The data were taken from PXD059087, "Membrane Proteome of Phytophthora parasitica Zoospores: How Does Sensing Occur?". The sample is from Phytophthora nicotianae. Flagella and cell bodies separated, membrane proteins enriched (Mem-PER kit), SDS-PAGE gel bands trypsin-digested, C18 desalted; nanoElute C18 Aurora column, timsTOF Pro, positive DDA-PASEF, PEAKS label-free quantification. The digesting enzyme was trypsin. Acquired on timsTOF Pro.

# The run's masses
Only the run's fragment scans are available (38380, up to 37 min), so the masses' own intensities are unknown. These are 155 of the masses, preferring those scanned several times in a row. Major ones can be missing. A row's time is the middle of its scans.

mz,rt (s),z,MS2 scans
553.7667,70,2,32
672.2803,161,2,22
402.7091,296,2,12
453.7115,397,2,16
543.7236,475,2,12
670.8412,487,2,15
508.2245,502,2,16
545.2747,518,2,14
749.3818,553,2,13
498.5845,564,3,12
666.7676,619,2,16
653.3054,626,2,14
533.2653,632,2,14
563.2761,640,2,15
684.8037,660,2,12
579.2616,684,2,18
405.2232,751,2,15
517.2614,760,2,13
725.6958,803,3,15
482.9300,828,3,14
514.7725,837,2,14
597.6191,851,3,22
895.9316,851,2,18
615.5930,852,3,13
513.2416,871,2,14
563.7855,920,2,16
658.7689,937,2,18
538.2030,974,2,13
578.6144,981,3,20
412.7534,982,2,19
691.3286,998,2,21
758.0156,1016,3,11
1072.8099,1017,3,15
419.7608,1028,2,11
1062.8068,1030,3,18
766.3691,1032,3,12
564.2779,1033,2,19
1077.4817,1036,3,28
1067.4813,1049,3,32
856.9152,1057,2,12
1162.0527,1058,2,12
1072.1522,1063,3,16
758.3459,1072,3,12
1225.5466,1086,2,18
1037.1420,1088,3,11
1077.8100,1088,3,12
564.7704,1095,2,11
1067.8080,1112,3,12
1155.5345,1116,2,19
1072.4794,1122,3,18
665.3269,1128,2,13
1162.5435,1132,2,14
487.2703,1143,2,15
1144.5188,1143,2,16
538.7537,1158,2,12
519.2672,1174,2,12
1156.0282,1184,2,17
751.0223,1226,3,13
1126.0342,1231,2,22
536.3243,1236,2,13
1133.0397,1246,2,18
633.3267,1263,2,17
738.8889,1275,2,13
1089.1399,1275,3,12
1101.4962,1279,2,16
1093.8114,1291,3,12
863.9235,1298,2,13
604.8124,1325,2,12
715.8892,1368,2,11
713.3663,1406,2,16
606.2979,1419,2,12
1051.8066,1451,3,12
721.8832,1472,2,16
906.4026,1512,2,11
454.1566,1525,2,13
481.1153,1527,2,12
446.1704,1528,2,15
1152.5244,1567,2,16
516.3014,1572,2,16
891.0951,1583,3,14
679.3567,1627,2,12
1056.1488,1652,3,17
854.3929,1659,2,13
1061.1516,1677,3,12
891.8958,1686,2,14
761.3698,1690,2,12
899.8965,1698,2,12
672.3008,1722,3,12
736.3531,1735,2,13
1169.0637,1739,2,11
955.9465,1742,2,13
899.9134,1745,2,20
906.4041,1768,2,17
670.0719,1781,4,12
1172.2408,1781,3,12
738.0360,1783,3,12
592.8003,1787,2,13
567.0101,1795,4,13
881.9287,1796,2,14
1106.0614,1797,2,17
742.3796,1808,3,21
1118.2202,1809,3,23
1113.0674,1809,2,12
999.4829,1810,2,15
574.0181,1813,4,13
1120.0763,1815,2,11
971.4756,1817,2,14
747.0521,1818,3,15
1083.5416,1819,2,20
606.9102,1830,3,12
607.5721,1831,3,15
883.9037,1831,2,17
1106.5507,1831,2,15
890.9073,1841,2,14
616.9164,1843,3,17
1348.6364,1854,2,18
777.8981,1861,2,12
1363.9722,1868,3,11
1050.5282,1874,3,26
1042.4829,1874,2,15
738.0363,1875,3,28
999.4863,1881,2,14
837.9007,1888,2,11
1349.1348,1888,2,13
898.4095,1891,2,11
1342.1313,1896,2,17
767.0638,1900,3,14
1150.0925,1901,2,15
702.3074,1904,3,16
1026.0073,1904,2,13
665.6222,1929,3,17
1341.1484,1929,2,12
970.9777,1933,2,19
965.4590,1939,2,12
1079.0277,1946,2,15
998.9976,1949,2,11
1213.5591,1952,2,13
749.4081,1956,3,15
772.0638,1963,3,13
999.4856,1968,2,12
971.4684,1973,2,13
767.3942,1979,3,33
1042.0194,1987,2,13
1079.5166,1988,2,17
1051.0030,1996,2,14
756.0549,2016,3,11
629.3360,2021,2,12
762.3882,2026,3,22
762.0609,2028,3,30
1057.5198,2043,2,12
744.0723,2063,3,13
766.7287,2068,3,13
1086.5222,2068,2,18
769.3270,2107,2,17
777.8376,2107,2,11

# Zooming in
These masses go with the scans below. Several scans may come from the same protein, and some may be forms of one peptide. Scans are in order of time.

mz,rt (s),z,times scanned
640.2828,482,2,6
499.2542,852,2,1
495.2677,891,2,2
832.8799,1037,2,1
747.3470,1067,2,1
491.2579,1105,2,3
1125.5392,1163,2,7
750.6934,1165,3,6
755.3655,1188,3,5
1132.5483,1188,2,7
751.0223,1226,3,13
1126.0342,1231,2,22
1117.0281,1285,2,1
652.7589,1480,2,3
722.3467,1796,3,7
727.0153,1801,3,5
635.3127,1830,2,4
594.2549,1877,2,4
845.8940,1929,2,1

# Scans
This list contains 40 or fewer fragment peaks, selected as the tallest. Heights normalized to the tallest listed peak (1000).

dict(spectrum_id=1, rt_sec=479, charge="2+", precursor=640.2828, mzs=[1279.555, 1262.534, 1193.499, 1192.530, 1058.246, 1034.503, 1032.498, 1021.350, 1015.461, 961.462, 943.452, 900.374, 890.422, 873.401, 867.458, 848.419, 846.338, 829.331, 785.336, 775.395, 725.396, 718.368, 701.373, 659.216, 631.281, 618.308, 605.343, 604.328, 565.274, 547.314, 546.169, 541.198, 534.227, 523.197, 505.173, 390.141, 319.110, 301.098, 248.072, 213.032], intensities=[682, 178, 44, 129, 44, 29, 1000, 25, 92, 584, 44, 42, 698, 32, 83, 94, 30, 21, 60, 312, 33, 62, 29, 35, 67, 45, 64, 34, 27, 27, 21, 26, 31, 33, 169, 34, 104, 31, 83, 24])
Suggested sequence: SC(+57.02)AADGNGIADTK
Reliability: 99%
Next best: none
Source protein: Uncharacterized protein (AM587_10004340, A0A0W8CW84)
Peak labels:
1032.498  y11
890.422  y9
1279.555  prec
961.462  y10
775.395  y8
505.173  b5
1192.530  y12
319.110  b3
1015.461  y11-NH3
248.072  b2
631.281  prec-H2O++
718.368  y7
943.452  y10-H2O
659.216  b7-NH3
604.328  y6
390.141  b4
873.401  y9-NH3
301.098  b3-H2O
846.338  b9
547.314  y5
829.331  b9-NH3

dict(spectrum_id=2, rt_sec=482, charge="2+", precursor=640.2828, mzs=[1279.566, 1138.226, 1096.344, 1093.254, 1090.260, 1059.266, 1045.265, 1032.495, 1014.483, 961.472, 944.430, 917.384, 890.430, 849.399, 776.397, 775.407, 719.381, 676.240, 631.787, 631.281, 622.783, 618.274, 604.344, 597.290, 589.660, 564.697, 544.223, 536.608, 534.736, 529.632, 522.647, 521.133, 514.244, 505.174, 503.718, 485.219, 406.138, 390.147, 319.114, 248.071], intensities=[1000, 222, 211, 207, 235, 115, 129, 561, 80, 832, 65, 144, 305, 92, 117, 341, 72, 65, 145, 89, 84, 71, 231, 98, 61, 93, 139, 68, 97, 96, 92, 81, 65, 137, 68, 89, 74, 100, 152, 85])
The same precursor as scan 1 and at about the same time. The peaks in common include that scan's b2, b3, b4, b5, y8, y9, y10 and y11.
Suggested sequence: SC(+57.02)AADGNGIADTK
Reliability: 99%
Next best: none
Source protein: Uncharacterized protein (AM587_10004340, A0A0W8CW84)
Peak labels:
1279.566  prec
961.472  y10
1032.495  y11
775.407  y8
890.430  y9
604.344  y6
319.114  b3
917.384  b10
505.174  b5
390.147  b4
631.281  prec-H2O++
248.071  b2
1014.483  y11-H2O
944.430  y10-NH3
676.240  b7

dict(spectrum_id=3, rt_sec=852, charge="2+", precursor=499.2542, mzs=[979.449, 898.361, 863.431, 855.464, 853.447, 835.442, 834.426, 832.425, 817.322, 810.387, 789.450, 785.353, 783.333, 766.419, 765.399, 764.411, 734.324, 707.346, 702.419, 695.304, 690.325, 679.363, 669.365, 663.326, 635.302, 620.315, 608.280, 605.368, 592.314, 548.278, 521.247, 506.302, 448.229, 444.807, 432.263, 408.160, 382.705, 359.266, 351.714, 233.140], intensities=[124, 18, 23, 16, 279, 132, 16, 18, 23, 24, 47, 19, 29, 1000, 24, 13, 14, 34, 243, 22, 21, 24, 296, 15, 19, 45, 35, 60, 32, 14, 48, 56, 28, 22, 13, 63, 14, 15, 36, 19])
Suggested sequence: GSSPYM(+15.99)IVK
Reliability: 99%
Next best: none
Source protein: Uncharacterized protein (AM587_10004340, A0A0W8CW84)
Peak labels:
766.419  y6
669.365  y5
853.447  y7
702.419  y6-CH4SO
835.442  y7-H2O
408.160  int(PYM(+15.99))
605.368  y5-CH4SO
506.302  y4
521.247  int(PYM(+15.99)I)
789.450  y7-CH4SO
620.315  int(PYM(+15.99)IV)
359.266  y3
734.324  b7-H2O

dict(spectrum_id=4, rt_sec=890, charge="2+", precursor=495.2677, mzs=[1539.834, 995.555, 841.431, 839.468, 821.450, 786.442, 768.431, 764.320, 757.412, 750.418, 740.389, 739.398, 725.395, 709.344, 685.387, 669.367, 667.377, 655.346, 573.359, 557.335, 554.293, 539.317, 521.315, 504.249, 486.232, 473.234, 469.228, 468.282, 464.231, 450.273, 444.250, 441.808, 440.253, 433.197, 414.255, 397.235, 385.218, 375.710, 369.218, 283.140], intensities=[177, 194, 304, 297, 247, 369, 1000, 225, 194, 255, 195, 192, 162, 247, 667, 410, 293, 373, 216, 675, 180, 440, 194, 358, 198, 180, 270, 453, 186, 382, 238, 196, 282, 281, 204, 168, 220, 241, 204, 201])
Suggested sequence: LTVTAAQTAN
Reliability: 75%
Next best: none
Source protein: Uncharacterized protein (AM587_10004340, A0A0W8CW84), if the peptide is right
Peak labels:
768.431  b8-H2O
557.335  b6
685.387  b7
468.282  b5-H2O
539.317  b6-H2O
786.442  b8
504.249  y5
839.468  b9-H2O
667.377  b7-H2O
433.197  y4
486.232  y5-H2O

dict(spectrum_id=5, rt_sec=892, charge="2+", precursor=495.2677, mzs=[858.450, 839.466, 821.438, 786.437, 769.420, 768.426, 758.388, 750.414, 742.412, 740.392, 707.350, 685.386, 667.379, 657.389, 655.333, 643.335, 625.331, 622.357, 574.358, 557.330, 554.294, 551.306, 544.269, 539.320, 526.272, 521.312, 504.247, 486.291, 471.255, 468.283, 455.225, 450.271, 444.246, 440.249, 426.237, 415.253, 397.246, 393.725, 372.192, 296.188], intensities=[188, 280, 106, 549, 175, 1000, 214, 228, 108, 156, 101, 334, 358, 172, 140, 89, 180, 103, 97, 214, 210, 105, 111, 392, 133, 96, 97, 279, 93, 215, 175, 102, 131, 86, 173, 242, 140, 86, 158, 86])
Suggested sequence: LTVTAAQTAN
Reliability: 99%
Next best: none
Source protein: Uncharacterized protein (AM587_10004340, A0A0W8CW84)
Peak labels:
768.426  b8-H2O
786.437  b8
539.320  b6-H2O
667.379  b7-H2O
685.386  b7
839.466  b9-H2O
486.291  b5
415.253  b4
468.283  b5-H2O
557.330  b6
769.420  b8-NH3
657.389  a7
397.246  b4-H2O
504.247  y5

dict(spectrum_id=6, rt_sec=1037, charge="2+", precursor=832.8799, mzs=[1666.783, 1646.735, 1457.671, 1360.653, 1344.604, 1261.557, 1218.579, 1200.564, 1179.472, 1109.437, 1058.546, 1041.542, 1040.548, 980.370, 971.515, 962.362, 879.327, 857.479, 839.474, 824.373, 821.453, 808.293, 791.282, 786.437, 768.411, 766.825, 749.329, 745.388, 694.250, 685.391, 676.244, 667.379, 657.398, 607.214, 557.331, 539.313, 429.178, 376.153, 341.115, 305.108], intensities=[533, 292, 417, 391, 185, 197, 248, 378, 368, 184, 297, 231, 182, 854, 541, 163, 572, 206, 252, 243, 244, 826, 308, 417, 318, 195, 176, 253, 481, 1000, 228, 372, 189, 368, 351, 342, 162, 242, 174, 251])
Relative to scan 5, this peptide measures about 675.22 Da heavier. Recurring here: scan 5's b6, b7 and b8. Moved by the same mass: scan 5's y5 to 1179.472 (y12 here).
Suggested sequence: LTVTAAQTANSC(+57.02)AADGN
Reliability: 99%
Next best: none
Source protein: Uncharacterized protein (AM587_10004340, A0A0W8CW84)
Peak labels:
685.391  b7
980.370  y10
808.293  y8
879.327  y9
971.515  b10
694.250  y7
1457.671  b15-H2O
786.437  b8
1360.653  b14
1200.564  b12-H2O
667.379  b7-H2O
607.214  y6
1179.472  y12
557.331  b6
539.313  b6-H2O
1058.546  b11
839.474  b9-H2O
305.108  y3
1218.579  b12
824.373  prec-NH3++
376.153  y4
676.244  y7-H2O
857.479  b9
657.398  a7
1040.548  b11-H2O
962.362  y10-H2O
429.178  y5-H2O

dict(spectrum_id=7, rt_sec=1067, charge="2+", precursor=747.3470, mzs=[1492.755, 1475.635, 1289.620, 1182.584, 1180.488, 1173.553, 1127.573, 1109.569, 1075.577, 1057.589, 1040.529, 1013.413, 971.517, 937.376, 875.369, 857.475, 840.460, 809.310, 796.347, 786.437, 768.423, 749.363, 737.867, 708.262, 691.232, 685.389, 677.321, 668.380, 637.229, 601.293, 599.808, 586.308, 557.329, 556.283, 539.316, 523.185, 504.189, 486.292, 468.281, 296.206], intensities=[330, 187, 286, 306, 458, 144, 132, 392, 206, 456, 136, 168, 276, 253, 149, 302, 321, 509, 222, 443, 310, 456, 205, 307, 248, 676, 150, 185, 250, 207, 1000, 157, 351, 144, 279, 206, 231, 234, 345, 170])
Compared with scan 6, the neutral mass is about 171.07 Da lighter. Shared peaks include scan 6's b6, b7, b8, b9 and b10. Moved by the same mass: that scan's y7 to 523.185 (y5 here), y8 to 637.229 (y6 here), y9 to 708.262 (y7 here), y10 to 809.310 (y8 here).
Suggested sequence: LTVTAAQTANSC(+57.02)AAD
Reliability: 99%
Next best: none
Source protein: Uncharacterized protein (AM587_10004340, A0A0W8CW84)
Peak labels:
685.389  b7
809.310  y8
1180.488  y12
786.437  b8
557.329  b6
468.281  b5-H2O
768.423  b8-H2O
708.262  y7
857.475  b9
1289.620  b13
539.316  b6-H2O
971.517  b10
937.376  y9
637.229  y6
691.232  y7-NH3
486.292  b5
523.185  y5
1040.529  b11-H2O

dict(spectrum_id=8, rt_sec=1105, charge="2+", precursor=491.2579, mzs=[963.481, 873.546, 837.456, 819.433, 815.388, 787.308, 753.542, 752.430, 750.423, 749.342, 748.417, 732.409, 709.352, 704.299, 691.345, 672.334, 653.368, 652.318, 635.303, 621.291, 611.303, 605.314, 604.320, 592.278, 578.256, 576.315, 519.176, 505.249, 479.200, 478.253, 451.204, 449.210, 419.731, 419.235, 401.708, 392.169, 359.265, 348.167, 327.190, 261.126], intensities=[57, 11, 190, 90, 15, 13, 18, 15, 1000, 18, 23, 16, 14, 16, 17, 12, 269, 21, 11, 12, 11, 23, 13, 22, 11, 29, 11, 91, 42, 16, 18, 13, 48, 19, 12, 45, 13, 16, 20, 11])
Against scan 3, this peptide measures about 15.99 Da lighter. Shared peaks include that scan's y3. Moved by the same mass: that scan's y5 to 653.368, y6 to 750.423, y7 to 837.456.
Suggested sequence: GSSPYMIVK
Reliability: 98%
Next best: none
Source protein: Uncharacterized protein (AM587_10004340, A0A0W8CW84)
Peak labels:
750.423  y6
653.368  y5
837.456  y7
505.249  int(PYMI)
819.433  y7-H2O
479.200  int(SPYM)
327.190  y5++
419.235  y7++
359.265  y3
604.320  int(PYMIV)
261.126  int(PY)

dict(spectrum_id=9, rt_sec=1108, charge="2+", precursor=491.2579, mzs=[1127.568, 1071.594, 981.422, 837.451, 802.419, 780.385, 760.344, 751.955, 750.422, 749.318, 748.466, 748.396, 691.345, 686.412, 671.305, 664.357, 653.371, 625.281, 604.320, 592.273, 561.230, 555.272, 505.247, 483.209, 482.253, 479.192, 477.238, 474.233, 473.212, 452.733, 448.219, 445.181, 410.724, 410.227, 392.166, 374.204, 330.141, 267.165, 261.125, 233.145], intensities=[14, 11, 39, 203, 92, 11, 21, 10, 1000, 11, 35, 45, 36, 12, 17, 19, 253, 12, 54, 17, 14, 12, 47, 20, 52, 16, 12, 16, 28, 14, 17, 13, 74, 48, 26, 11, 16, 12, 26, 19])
Suggested sequence: GSSPYMIVK
Reliability: 45%
Next best: none
Source protein: Uncharacterized protein (AM587_10004340, A0A0W8CW84), if the peptide is right
Peak labels:
750.422  y6
653.371  y5
837.451  y7
410.724  y7-NH3++
604.320  int(PYMIV)
482.253  prec-H2O++
410.227  y7-H2O++
505.247  int(PYMI)
392.166  int(PYM)
261.125  int(PY)

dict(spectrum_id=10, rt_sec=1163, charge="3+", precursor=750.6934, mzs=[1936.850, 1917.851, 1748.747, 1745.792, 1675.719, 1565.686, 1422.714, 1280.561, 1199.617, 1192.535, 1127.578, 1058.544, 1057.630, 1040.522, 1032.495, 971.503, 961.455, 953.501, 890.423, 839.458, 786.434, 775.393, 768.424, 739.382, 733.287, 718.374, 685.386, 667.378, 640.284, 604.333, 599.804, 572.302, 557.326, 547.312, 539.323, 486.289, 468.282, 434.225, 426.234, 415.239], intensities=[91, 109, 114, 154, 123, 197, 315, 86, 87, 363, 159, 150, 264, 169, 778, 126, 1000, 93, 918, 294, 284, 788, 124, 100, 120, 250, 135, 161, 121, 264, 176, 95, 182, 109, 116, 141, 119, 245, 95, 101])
Compared with scan 6, the neutral mass is about 585.31 Da heavier. The peaks in common include scan 6's b6, b7, b8, b10 and b11. Moved by the same mass: that scan's y3 to 890.423 (y9 here), y4 to 961.455 (y10 here), y6 to 1192.535 (y12 here), y10 to 1565.686 (y16 here).
Suggested sequence: LTVTAAQTANSC(+57.02)AADGNGIADTK
Reliability: 99%
Next best: none
Source protein: Uncharacterized protein (AM587_10004340, A0A0W8CW84)
Peak labels:
961.455  y10
890.423  y9
775.393  y8
1032.495  y11
1192.535  y12
839.458  b9-H2O
786.434  b8
604.333  y6
718.374  y7
434.225  y4
1565.686  y16
557.326  b6
1040.522  b11-H2O
667.378  b7-H2O
1058.544  b11
486.289  b5
685.386  b7
971.503  b10
768.424  b8-H2O
1675.719  y17-H2O
640.284  y13++
468.282  b5-H2O
539.323  b6-H2O
547.312  y5
953.501  b10-H2O
1936.850  y20

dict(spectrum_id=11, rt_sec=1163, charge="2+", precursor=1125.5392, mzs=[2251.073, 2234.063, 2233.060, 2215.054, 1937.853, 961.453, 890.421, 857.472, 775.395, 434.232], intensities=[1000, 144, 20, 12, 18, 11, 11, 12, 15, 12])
Same neutral mass as scan 10, in a different charge state and at about the same time. Recurring here: that scan's y8, y9 and y10.
Suggested sequence: LTVTAAQTANSC(+57.02)AADGNGIADTK
Reliability: 60%
Next best: none
Source protein: Uncharacterized protein (AM587_10004340, A0A0W8CW84), if the peptide is right
Peak labels:
775.395  y8
857.472  b9
961.453  y10
890.421  y9

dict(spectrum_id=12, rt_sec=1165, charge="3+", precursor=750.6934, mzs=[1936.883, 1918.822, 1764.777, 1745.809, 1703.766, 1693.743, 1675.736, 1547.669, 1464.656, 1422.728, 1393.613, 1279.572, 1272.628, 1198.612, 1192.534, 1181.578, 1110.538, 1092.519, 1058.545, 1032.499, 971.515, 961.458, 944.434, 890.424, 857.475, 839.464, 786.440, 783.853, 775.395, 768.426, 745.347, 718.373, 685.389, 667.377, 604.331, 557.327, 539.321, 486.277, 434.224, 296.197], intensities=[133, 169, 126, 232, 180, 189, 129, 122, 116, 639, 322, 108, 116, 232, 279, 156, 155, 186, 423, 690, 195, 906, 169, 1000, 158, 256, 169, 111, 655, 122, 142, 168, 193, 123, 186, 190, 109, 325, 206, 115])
The same precursor as scan 10 and at about the same time. Recurring here: scan 10's y6, y7, y8, y9, y10, y11, y12 and y20.
Suggested sequence: LTVTAAQTANSC(+57.02)AADGNGIADTK
Reliability: 99%
Next best: none
Source protein: Uncharacterized protein (AM587_10004340, A0A0W8CW84)
Peak labels:
890.424  y9
961.458  y10
1032.499  y11
775.395  y8
1058.545  b11
1393.613  y14
1192.534  y12
839.464  b9-H2O
434.224  y4
971.515  b10
685.389  b7
557.327  b6
1693.743  y17
604.331  y6
1703.766  b18
786.440  b8
944.434  y10-NH3
718.373  y7
857.475  b9
1936.883  y20
1675.736  y17-H2O
1764.777  y18
667.377  b7-H2O
1547.669  y16-H2O
768.426  b8-H2O
1464.656  y15
296.197  b3-H2O
539.321  b6-H2O
1279.572  y13

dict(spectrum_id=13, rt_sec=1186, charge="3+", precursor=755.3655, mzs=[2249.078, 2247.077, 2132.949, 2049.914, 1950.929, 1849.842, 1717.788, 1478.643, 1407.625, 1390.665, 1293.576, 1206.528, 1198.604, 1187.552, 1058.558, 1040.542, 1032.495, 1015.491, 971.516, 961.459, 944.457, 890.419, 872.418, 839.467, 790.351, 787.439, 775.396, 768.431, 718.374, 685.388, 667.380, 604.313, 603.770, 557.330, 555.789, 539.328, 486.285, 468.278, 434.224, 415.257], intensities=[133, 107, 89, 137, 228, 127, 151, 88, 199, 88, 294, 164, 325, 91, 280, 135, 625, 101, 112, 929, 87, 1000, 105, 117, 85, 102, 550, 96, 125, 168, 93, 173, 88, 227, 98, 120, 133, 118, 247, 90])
Against scan 10, this peptide measures about 14.02 Da heavier. The peaks in common include that scan's b10, b11, y4, y7, y8, y9, y10 and y11. Moved by the same mass: that scan's y12 to 1206.528.
Suggested sequence: LTVTAAQTANSC(+71.04)AADGNGIADTK
Reliability: 90%
Next best: none
Source protein: Uncharacterized protein (AM587_10004340, A0A0W8CW84)
Peak labels:
890.419  y9
961.459  y10
1032.495  y11
775.396  y8
1293.576  y13
1058.558  b11
434.224  y4
557.330  b6
1407.625  y14
685.388  b7
1206.528  y12
1717.788  b18
2049.914  y21
1040.542  b11-H2O
486.285  b5
1849.842  y19
718.374  y7
539.328  b6-H2O
468.278  b5-H2O
839.467  b9-H2O
971.516  b10
872.418  y9-H2O
768.431  b8-H2O
667.380  b7-H2O
415.257  b4
2132.949  y22-H2O
1478.643  y15
603.770  y12++
790.351  y16++

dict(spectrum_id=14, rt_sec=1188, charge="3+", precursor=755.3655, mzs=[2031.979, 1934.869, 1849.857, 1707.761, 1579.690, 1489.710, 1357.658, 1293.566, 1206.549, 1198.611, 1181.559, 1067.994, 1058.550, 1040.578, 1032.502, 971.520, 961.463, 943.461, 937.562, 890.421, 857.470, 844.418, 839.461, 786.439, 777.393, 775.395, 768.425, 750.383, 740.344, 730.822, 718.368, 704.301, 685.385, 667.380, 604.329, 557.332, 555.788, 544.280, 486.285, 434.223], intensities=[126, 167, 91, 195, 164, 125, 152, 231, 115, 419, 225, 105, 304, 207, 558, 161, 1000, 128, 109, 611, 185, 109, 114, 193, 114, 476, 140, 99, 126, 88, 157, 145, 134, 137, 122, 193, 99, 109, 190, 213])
The same precursor as scan 13 and at about the same time. Shared peaks include that scan's y7, y8, y9, y10, y11, y12, y13 and y19.
Suggested sequence: LTVTAAQTANSC(+71.04)AADGNGIADTK
Reliability: 90%
Next best: none
Source protein: Uncharacterized protein (AM587_10004340, A0A0W8CW84)
Peak labels:
961.463  y10
890.421  y9
1032.502  y11
775.395  y8
1058.550  b11
1293.566  y13
434.223  y4
1707.761  y17
557.332  b6
786.439  b8
486.285  b5
857.470  b9
1579.690  y16
971.520  b10
718.368  y7
1357.658  b14-NH3
704.301  y14++
768.425  b8-H2O
667.380  b7-H2O
685.385  b7
943.461  y10-H2O
2031.979  y21-H2O
1489.710  b15
604.329  y6
1206.549  y12
839.461  b9-H2O
1849.857  y19
730.822  y15-H2O++

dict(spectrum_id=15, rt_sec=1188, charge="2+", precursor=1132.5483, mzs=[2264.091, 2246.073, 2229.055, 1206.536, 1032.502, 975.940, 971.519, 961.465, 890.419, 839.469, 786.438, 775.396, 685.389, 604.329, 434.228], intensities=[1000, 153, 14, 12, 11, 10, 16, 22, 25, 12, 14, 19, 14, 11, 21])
Suggested sequence: LTVTAAQTANSC(+71.04)AADGNGIADTK
Reliability: 40%
Next best: none
Source protein: Uncharacterized protein (AM587_10004340, A0A0W8CW84), if the peptide is right
Peak labels:
2264.091  prec
890.419  y9
961.465  y10
434.228  y4
775.396  y8
971.519  b10
786.438  b8
685.389  b7
1206.536  y12
839.469  b9-H2O
1032.502  y11
604.329  y6
975.940  y20++

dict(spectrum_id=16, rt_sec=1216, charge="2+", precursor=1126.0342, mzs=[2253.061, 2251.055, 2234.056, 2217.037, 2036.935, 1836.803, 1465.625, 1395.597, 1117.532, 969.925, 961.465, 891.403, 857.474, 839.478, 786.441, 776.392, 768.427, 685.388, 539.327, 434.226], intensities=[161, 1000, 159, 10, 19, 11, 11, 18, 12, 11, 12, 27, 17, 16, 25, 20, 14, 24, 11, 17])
Against scan 10, this peptide measures about 1.00 Da heavier. Shared peaks include that scan's b7, b8 and y4. Moved by the same mass: scan 10's y9 to 891.403.
Suggested sequence: LTVTAAQTANSC(+57.02)AADGN(+0.98)GIADTK
Reliability: 85%
Next best: none
Source protein: Uncharacterized protein (AM587_10004340, A0A0W8CW84)
Peak labels:
2251.055  prec
891.403  y9
786.441  b8
685.388  b7
2036.935  y21
857.474  b9
434.226  y4
768.427  b8-H2O
1465.625  y15
1836.803  y19

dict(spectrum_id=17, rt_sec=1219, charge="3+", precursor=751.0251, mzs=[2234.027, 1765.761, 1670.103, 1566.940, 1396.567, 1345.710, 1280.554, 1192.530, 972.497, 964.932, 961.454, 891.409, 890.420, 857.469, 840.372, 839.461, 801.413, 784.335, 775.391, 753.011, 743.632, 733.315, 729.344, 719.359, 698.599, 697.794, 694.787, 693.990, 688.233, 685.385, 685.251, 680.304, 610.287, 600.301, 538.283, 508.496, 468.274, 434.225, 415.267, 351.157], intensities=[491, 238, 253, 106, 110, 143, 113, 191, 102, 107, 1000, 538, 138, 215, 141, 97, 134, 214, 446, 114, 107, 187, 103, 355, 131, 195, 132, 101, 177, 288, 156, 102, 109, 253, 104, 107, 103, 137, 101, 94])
Same neutral mass as scan 16, at another charge and at about the same time. A modification may sit on another residue here, which would move the fragments between the two sites. Shared peaks include scan 16's b7, b9 and y4.
Suggested sequence: LTVTAAQTAN(+0.98)SC(+57.02)AADGNGIADTK
Reliability: 90%
Next best: none
Source protein: Uncharacterized protein (AM587_10004340, A0A0W8CW84)
Peak labels:
961.454  y10
775.391  y8
685.385  b7
1765.761  y18
857.469  b9
697.794  y14++
1192.530  y12
733.315  y15++
890.420  y9
434.225  y4
972.497  b10
839.461  b9-H2O

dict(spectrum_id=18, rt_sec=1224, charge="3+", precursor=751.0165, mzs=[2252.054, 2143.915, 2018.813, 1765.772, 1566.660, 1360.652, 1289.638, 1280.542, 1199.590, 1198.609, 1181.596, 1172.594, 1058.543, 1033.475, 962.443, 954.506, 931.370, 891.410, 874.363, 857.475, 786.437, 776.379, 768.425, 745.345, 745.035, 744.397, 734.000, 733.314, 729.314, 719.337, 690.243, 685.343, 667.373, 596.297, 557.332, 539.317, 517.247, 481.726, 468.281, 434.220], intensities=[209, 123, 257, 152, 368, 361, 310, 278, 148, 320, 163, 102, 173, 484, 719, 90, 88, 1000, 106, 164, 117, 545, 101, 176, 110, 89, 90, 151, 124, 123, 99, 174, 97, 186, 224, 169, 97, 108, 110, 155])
The same precursor as scan 17 and at about the same time. A modification may sit on another residue here, which would move the fragments between the two sites. Recurring here: scan 17's b9, y4, y15++ and y18.
Suggested sequence: LTVTAAQTANSC(+57.02)AADGN(+0.98)GIADTK
Reliability: 90%
Next best: none
Source protein: Uncharacterized protein (AM587_10004340, A0A0W8CW84)
Peak labels:
891.410  y9
962.443  y10
776.379  y8
1033.475  y11
1566.660  y16
1360.652  b14
1289.638  b13
1280.542  y13
557.332  b6
745.345  prec-NH3+++
1058.543  b11
539.317  b6-H2O
857.475  b9
434.220  y4
1765.772  y18
733.314  y15++
786.437  b8
468.281  b5-H2O
481.726  y10++
768.425  b8-H2O
667.373  b7-H2O
517.247  y11++
954.506  b10-NH3

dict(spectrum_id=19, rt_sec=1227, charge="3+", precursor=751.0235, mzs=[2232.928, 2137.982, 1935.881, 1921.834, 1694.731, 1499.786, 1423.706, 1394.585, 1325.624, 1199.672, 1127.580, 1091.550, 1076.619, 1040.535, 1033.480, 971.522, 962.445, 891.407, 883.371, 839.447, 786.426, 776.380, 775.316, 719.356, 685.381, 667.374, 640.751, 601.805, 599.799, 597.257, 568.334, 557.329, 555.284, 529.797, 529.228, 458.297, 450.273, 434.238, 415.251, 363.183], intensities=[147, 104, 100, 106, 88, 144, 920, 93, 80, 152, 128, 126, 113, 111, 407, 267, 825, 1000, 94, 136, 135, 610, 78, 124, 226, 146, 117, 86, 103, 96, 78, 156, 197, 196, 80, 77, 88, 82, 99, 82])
The same neutral mass as scan 16, in a different charge state and at about the same time. Shared peaks include that scan's b7, b8 and y9.
Suggested sequence: LTVTAAQTANSC(+57.02)AADGN(+0.98)GIADTK
Reliability: 90%
Next best: none
Source protein: Uncharacterized protein (AM587_10004340, A0A0W8CW84)
Peak labels:
891.407  y9
962.445  y10
776.380  y8
1033.480  y11
971.522  b10
685.381  b7
557.329  b6
667.374  b7-H2O
839.447  b9-H2O
786.426  b8
719.356  y7
1040.535  b11-H2O
2137.982  y22
415.251  b4
597.257  y12++
883.371  y18++
1394.585  y14
1694.731  y17
363.183  y3
775.316  y16-NH3++

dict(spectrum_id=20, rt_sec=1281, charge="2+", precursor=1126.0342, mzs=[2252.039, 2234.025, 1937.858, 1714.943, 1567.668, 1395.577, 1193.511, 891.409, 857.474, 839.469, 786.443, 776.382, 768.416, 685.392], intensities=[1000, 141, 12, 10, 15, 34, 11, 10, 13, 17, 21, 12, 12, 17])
The same precursor as scan 16. Recurring here: scan 16's b7, b8, b9 and y9.
Suggested sequence: LTVTAAQTANSC(+57.02)AADGN(+0.98)GIADTK
Reliability: 80%
Next best: none
Source protein: Uncharacterized protein (AM587_10004340, A0A0W8CW84), if the peptide is right
Peak labels:
786.443  b8
839.469  b9-H2O
685.392  b7
857.474  b9
776.382  y8
1937.858  y20
1193.511  y12
891.409  y9

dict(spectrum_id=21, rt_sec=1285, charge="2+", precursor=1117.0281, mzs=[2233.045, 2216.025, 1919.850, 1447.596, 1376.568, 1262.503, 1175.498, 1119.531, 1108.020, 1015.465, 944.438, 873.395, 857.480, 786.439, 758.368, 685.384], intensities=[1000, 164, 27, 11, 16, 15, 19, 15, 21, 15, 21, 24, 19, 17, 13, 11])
Suggested sequence: LTVTAAQTANSC(+57.02)AADGN(-17.03)GIADTK
Reliability: 35%
Next best: none
Source protein: Uncharacterized protein (AM587_10004340, A0A0W8CW84), if the peptide is right
Peak labels:
2233.045  prec
1919.850  y20
873.395  y9
1108.020  prec-H2O++
944.438  y10
1175.498  y12
857.480  b9
786.439  b8
1376.568  y14
1015.465  y11
758.368  y8
1447.596  y15
685.384  b7

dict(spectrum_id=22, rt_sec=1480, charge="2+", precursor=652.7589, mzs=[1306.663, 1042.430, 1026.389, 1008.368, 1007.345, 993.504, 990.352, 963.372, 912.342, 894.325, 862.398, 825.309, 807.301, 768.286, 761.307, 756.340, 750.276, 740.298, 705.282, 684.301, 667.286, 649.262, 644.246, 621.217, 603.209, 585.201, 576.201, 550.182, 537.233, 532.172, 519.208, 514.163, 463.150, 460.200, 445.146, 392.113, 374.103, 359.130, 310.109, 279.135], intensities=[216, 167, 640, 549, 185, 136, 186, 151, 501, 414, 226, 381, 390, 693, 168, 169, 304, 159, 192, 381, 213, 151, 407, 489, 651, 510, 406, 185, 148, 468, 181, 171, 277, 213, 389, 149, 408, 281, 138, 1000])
Suggested sequence: EDM(+15.99)ASAFGSNPY
Reliability: 99%
Next best: none
Source protein: Uncharacterized protein (AM587_10004340, A0A0W8CW84)
Peak labels:
279.135  y2
768.286  b7
603.209  b6-H2O
1026.389  b10
1008.368  b10-H2O
912.342  b9
621.217  b6
532.172  b5-H2O
894.325  b9-H2O
374.103  b3-H2O
644.246  prec-NH3++
807.301  b8-H2O
684.301  y6
825.309  b8
750.276  b7-H2O
463.150  b4
550.182  b5
761.307  b8-CH4SO
1042.430  y10-H2O
740.298  a7
392.113  b3
537.233  y5

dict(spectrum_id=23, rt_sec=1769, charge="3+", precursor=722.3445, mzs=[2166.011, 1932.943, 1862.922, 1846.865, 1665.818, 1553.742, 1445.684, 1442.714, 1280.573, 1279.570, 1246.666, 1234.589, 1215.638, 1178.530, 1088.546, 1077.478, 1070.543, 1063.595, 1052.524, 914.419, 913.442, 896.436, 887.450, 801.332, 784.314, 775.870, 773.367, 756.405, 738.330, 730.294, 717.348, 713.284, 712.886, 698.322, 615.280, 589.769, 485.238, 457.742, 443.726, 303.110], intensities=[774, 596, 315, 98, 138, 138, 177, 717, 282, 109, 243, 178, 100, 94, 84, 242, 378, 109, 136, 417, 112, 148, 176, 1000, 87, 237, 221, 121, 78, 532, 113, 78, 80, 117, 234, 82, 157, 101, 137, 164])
Suggested sequence: C(+57.02)AAAQLTGITTYLADGNC(+57.02)HK
Reliability: 99%
Next best: none
Source protein: Uncharacterized protein (AM587_10004340, A0A0W8CW84)
Peak labels:
801.332  y7
730.294  y6
914.419  y8
1070.543  b11-H2O
1862.922  y17
1077.478  y9
775.870  y14++
773.367  b8
1234.589  b12-NH3
887.450  y16-H2O++
303.110  b3
896.436  y16++
698.322  b7-H2O
1279.570  y11
1178.530  y10
784.314  y7-NH3
1088.546  b11
589.769  y10++

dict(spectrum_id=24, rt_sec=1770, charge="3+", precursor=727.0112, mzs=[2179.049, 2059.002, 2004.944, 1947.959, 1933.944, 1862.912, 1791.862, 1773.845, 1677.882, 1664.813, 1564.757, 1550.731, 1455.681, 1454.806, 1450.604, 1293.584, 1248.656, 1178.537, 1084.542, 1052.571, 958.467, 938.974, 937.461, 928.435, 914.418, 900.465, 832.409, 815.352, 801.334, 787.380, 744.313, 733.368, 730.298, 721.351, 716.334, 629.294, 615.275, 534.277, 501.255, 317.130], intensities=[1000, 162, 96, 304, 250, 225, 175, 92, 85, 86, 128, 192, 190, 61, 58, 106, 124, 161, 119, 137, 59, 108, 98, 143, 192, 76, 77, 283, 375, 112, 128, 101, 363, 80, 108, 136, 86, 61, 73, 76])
Compared with scan 23, this peptide measures about 14.00 Da heavier. Shared peaks include that scan's y6, y7, y8, y10 and y17. Shifted by that mass: scan 23's b8 to 787.380.
Suggested sequence: C(+71.04)AAAQLTGITTYLADGNC(+57.02)HK
Reliability: 70%
Next best: none
Source protein: Uncharacterized protein (AM587_10004340, A0A0W8CW84), if the peptide is right
Peak labels:
801.334  y7
730.298  y6
1933.944  y18
1862.912  y17
1550.731  y14
914.418  y8
1791.862  y16
1178.537  y10
1564.757  b15
1084.542  b11-H2O
787.380  b8
716.334  y13-H2O++
1773.845  y16-H2O
615.275  y5
721.351  prec-NH3+++
832.409  y15++
317.130  b3
900.465  b9
958.467  y18-H2O++

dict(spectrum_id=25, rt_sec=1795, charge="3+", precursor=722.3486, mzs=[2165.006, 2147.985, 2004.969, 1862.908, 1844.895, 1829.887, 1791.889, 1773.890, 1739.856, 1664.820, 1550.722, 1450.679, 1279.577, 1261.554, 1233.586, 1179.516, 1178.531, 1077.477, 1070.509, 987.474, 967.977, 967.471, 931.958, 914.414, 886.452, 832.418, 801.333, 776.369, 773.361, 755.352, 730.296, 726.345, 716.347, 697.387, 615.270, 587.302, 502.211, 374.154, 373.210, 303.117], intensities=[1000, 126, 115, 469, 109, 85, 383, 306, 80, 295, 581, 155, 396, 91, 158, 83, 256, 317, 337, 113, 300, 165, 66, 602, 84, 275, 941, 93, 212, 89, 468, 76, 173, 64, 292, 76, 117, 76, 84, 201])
The same precursor as scan 23 and at about the same time. Shared peaks include that scan's b8, y6, y7, y8, y9, y10, y11 and y17.
Suggested sequence: C(+57.02)AAAQLTGITTYLADGNC(+57.02)HK
Reliability: 99%
Next best: none
Source protein: Uncharacterized protein (AM587_10004340, A0A0W8CW84)
Peak labels:
2165.006  prec
801.333  y7
914.414  y8
1550.722  b15
1862.908  y17
730.296  y6
1279.577  y11
1791.889  y16
1070.509  b11-H2O
1077.477  y9
1773.890  y16-H2O
967.977  y18++ isotope
615.270  y5
832.418  y15++
1178.531  y10
773.361  b8
303.117  b3
716.347  b7
967.471  y18++
1233.586  b12-H2O
502.211  b5
2004.969  y19
987.474  b10
1844.895  y17-H2O
1261.554  y11-H2O
755.352  b8-H2O
373.210  int(TGIT)
886.452  b9
374.154  b4
931.958  y17++

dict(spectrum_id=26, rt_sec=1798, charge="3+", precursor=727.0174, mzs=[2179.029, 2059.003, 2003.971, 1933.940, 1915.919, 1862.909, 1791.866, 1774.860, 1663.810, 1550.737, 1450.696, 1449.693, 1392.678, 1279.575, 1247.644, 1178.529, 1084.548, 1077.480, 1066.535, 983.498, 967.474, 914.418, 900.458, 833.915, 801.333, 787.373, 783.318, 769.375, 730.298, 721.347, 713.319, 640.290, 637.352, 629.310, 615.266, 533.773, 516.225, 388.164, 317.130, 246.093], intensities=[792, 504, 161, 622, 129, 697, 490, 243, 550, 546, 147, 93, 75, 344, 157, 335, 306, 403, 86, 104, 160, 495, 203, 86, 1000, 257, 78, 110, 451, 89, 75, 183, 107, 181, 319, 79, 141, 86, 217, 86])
Relative to scan 25, the neutral mass is about 14.01 Da heavier. The peaks in common include that scan's y7, y8, y9, y10, y11, y16, y17 and y18++. Moved by the same mass: that scan's b3 to 317.130, b4 to 388.164, b5 to 516.225, b8 to 787.373, b9 to 900.458.
Suggested sequence: C(+71.04)AAAQLTGITTYLADGNC(+57.02)HK
Reliability: 75%
Next best: none
Source protein: Uncharacterized protein (AM587_10004340, A0A0W8CW84), if the peptide is right
Peak labels:
801.333  y7
2179.029  prec
1862.909  y17
1933.940  y18
1663.810  y15
1550.737  y14
914.418  y8
1791.866  y16
730.298  y6
1077.480  y9
1279.575  y11
1178.529  y10
615.266  y5
1084.548  b11-H2O
787.373  b8
1774.860  y16-NH3
317.130  b3
900.458  b9
640.290  y11++
629.310  b6
967.474  y18++
1450.696  y13 isotope
516.225  b5
1915.919  y18-H2O
769.375  b8-H2O
983.498  b10-H2O
1449.693  y13
721.347  prec-NH3+++
246.093  b2
388.164  b4
783.318  y7-H2O
713.319  b7-NH3
1392.678  y12

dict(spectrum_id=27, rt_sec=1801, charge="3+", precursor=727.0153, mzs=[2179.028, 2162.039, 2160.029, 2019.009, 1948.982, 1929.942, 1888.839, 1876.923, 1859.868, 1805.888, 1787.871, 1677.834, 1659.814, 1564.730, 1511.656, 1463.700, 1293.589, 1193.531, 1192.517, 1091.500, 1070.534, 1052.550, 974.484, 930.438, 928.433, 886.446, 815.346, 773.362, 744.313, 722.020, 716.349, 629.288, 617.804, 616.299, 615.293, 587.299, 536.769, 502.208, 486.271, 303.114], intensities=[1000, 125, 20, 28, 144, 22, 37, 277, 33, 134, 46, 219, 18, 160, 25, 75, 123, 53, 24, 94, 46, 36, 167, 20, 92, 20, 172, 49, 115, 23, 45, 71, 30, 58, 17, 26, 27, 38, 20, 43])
Against scan 25, this peptide measures about 14.00 Da heavier. Shared peaks include scan 25's b3, b5, b7, b8 and b9. Moved by the same mass: that scan's y6 to 744.313, y7 to 815.346, y8 to 928.433, y9 to 1091.500, y11 to 1293.589.
Suggested sequence: C(+57.02)AAAQLTGITTYLADGNC(+71.04)HK
Reliability: 70%
Next best: none
Source protein: Uncharacterized protein (AM587_10004340, A0A0W8CW84), if the peptide is right
Peak labels:
2179.028  prec
1876.923  y17
1677.834  y15
815.346  y7
974.484  y18++
1564.730  y14
1805.888  y16
1293.589  y11
744.313  y6
1091.500  y9
928.433  y8
1463.700  y13
629.288  y5
773.362  b8
1070.534  b11-H2O
1787.871  y16-H2O
716.349  b7
303.114  b3
502.208  b5
2019.009  y19
587.299  a6
1929.942  y18-H2O
886.446  b9
1659.814  y15-H2O
615.293  b6

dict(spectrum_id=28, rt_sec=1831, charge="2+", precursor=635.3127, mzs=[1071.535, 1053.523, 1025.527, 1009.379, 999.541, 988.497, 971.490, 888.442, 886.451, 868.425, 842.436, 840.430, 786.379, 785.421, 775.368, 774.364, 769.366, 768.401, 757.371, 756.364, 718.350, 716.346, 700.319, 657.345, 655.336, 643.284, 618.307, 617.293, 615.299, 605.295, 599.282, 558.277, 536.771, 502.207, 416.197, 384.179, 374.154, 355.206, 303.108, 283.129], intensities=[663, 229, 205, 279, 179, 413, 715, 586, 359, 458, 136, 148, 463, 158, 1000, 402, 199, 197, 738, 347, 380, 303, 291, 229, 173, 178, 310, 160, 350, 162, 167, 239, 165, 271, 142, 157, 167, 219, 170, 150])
Against scan 23, the neutral mass is about 895.40 Da lighter. Shared peaks include that scan's b3. Moved by the same mass: that scan's y10 to 283.129 (y2 here), y11 to 384.179 (y3 here).
Suggested sequence: C(+57.02)AAAQLTGITTY
Reliability: 99%
Next best: none
Source protein: Uncharacterized protein (AM587_10004340, A0A0W8CW84)
Peak labels:
1071.535  b11-NH3
868.425  b9-H2O
886.451  b9
615.299  b6
716.346  b7
502.207  b5
768.401  y7
655.336  y6
303.108  b3
374.154  b4
384.179  y3
283.129  y2

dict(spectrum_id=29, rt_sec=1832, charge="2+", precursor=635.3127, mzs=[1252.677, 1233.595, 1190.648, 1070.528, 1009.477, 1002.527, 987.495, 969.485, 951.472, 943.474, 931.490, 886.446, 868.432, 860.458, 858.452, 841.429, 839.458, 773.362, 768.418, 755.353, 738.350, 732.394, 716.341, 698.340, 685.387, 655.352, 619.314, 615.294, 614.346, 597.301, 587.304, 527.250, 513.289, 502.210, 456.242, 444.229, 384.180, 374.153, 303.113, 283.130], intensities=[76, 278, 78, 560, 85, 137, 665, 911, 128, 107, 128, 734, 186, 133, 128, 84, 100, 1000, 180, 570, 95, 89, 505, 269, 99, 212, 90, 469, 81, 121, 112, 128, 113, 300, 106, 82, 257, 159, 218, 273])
The same precursor as scan 28 and at about the same time. Recurring here: scan 28's b4, b5, b6, b7, b9, y2, y3 and y7.
Suggested sequence: C(+57.02)AAAQLTGITTY
Reliability: 99%
Next best: none
Source protein: Uncharacterized protein (AM587_10004340, A0A0W8CW84)
Peak labels:
773.362  b8
969.485  b10-H2O
886.446  b9
987.495  b10
755.353  b8-H2O
1070.528  b11-H2O
716.341  b7
615.294  b6
502.210  b5
283.130  y2
384.180  y3
303.113  b3
868.432  b9-H2O
768.418  y7
374.153  b4
858.452  a9

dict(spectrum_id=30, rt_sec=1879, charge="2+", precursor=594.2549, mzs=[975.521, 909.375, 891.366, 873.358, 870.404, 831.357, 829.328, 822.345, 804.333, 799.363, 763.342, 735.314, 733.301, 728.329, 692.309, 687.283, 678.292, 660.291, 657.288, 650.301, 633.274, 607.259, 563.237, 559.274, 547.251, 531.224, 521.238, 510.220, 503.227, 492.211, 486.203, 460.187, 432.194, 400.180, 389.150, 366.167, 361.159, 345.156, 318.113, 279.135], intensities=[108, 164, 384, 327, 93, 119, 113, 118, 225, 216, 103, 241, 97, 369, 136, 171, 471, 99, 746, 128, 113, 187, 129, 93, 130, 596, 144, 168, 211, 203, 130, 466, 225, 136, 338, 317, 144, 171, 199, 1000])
Suggested sequence: ADMAAAFGSSPY
Reliability: 99%
Next best: none
Source protein: Uncharacterized protein (AM587_10004340, A0A0W8CW84)
Peak labels:
279.135  y2
657.288  y6
531.224  b6
678.292  b7
460.187  b5
891.366  b10-H2O
728.329  y7
389.150  b4
366.167  y3
735.314  b8
432.194  a5
804.333  b9-H2O
799.363  y8
503.227  a6
492.211  y5-H2O
318.113  b3
510.220  y5
909.375  b10
650.301  a7
822.345  b9
870.404  y9

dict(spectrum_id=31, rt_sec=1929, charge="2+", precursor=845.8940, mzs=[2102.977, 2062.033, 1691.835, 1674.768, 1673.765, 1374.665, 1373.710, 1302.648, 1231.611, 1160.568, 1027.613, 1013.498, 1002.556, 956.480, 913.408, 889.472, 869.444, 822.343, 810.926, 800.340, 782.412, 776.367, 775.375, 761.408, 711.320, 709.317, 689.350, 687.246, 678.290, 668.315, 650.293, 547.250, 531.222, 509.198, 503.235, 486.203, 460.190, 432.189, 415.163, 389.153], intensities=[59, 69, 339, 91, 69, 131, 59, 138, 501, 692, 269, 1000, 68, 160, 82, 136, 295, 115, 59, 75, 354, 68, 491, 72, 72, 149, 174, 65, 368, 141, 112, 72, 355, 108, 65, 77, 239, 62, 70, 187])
Suggested sequence: ADMAAAFGSSPYM(+31.99)IVK
Reliability: 35%
Next best: none
Source protein: Uncharacterized protein (AM587_10004340, A0A0W8CW84), if the peptide is right
Peak labels:
1013.498  y9
1160.568  y10
1231.611  y11
678.290  b7
531.222  b6
782.412  y6
869.444  y7
460.190  b5
389.153  b4
956.480  y8
1302.648  y12
822.343  b9
650.293  a7
432.189  a5

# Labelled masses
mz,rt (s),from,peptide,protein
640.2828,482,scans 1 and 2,SC(+57.02)AADGNGIADTK,Uncharacterized protein (A0A0W8CW84)
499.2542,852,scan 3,GSSPYM(+15.99)IVK,Uncharacterized protein (A0A0W8CW84)
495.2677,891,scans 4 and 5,LTVTAAQTAN,Uncharacterized protein (A0A0W8CW84)
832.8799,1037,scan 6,LTVTAAQTANSC(+57.02)AADGN,Uncharacterized protein (A0A0W8CW84)
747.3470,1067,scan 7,LTVTAAQTANSC(+57.02)AAD,Uncharacterized protein (A0A0W8CW84)
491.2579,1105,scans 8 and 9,GSSPYMIVK,Uncharacterized protein (A0A0W8CW84)
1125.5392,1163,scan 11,LTVTAAQTANSC(+57.02)AADGNGIADTK (uncertain),"Uncharacterized protein (A0A0W8CW84), if the peptide is right"
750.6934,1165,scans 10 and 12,LTVTAAQTANSC(+57.02)AADGNGIADTK,Uncharacterized protein (A0A0W8CW84)
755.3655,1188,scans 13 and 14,LTVTAAQTANSC(+71.04)AADGNGIADTK,Uncharacterized protein (A0A0W8CW84)
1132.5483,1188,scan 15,LTVTAAQTANSC(+71.04)AADGNGIADTK (only a guess),"Uncharacterized protein (A0A0W8CW84), if the peptide is right"
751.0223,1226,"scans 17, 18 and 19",LTVTAAQTANSC(+57.02)AADGN(+0.98)GIADTK,Uncharacterized protein (A0A0W8CW84)
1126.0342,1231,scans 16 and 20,LTVTAAQTANSC(+57.02)AADGN(+0.98)GIADTK,Uncharacterized protein (A0A0W8CW84)
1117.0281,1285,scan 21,LTVTAAQTANSC(+57.02)AADGN(-17.03)GIADTK (only a guess),"Uncharacterized protein (A0A0W8CW84), if the peptide is right"
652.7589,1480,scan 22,EDM(+15.99)ASAFGSNPY,Uncharacterized protein (A0A0W8CW84)
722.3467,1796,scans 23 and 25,C(+57.02)AAAQLTGITTYLADGNC(+57.02)HK,Uncharacterized protein (A0A0W8CW84)
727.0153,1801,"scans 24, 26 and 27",C(+71.04)AAAQLTGITTYLADGNC(+57.02)HK (uncertain),"Uncharacterized protein (A0A0W8CW84), if the peptide is right"
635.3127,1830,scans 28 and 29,C(+57.02)AAAQLTGITTY,Uncharacterized protein (A0A0W8CW84)
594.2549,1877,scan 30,ADMAAAFGSSPY,Uncharacterized protein (A0A0W8CW84)
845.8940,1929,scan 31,ADMAAAFGSSPYM(+31.99)IVK (only a guess),"Uncharacterized protein (A0A0W8CW84), if the peptide is right"

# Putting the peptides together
- Scans 1, 2, 3, 5, 6, 7, 8, 10, 12, 13, 14, 16, 17, 18, 19, 22, 23, 25, 28, 29 and 30: 10 peptides of Uncharacterized protein (AM587_10004340, A0A0W8CW84). These scans cover residues 1711-1726, 1734-1753, 1787-1809 and 1877-1888 of its 3014 residues. Scans 4, 9, 11, 15, 20, 21, 24, 26, 27 and 31 may belong here too.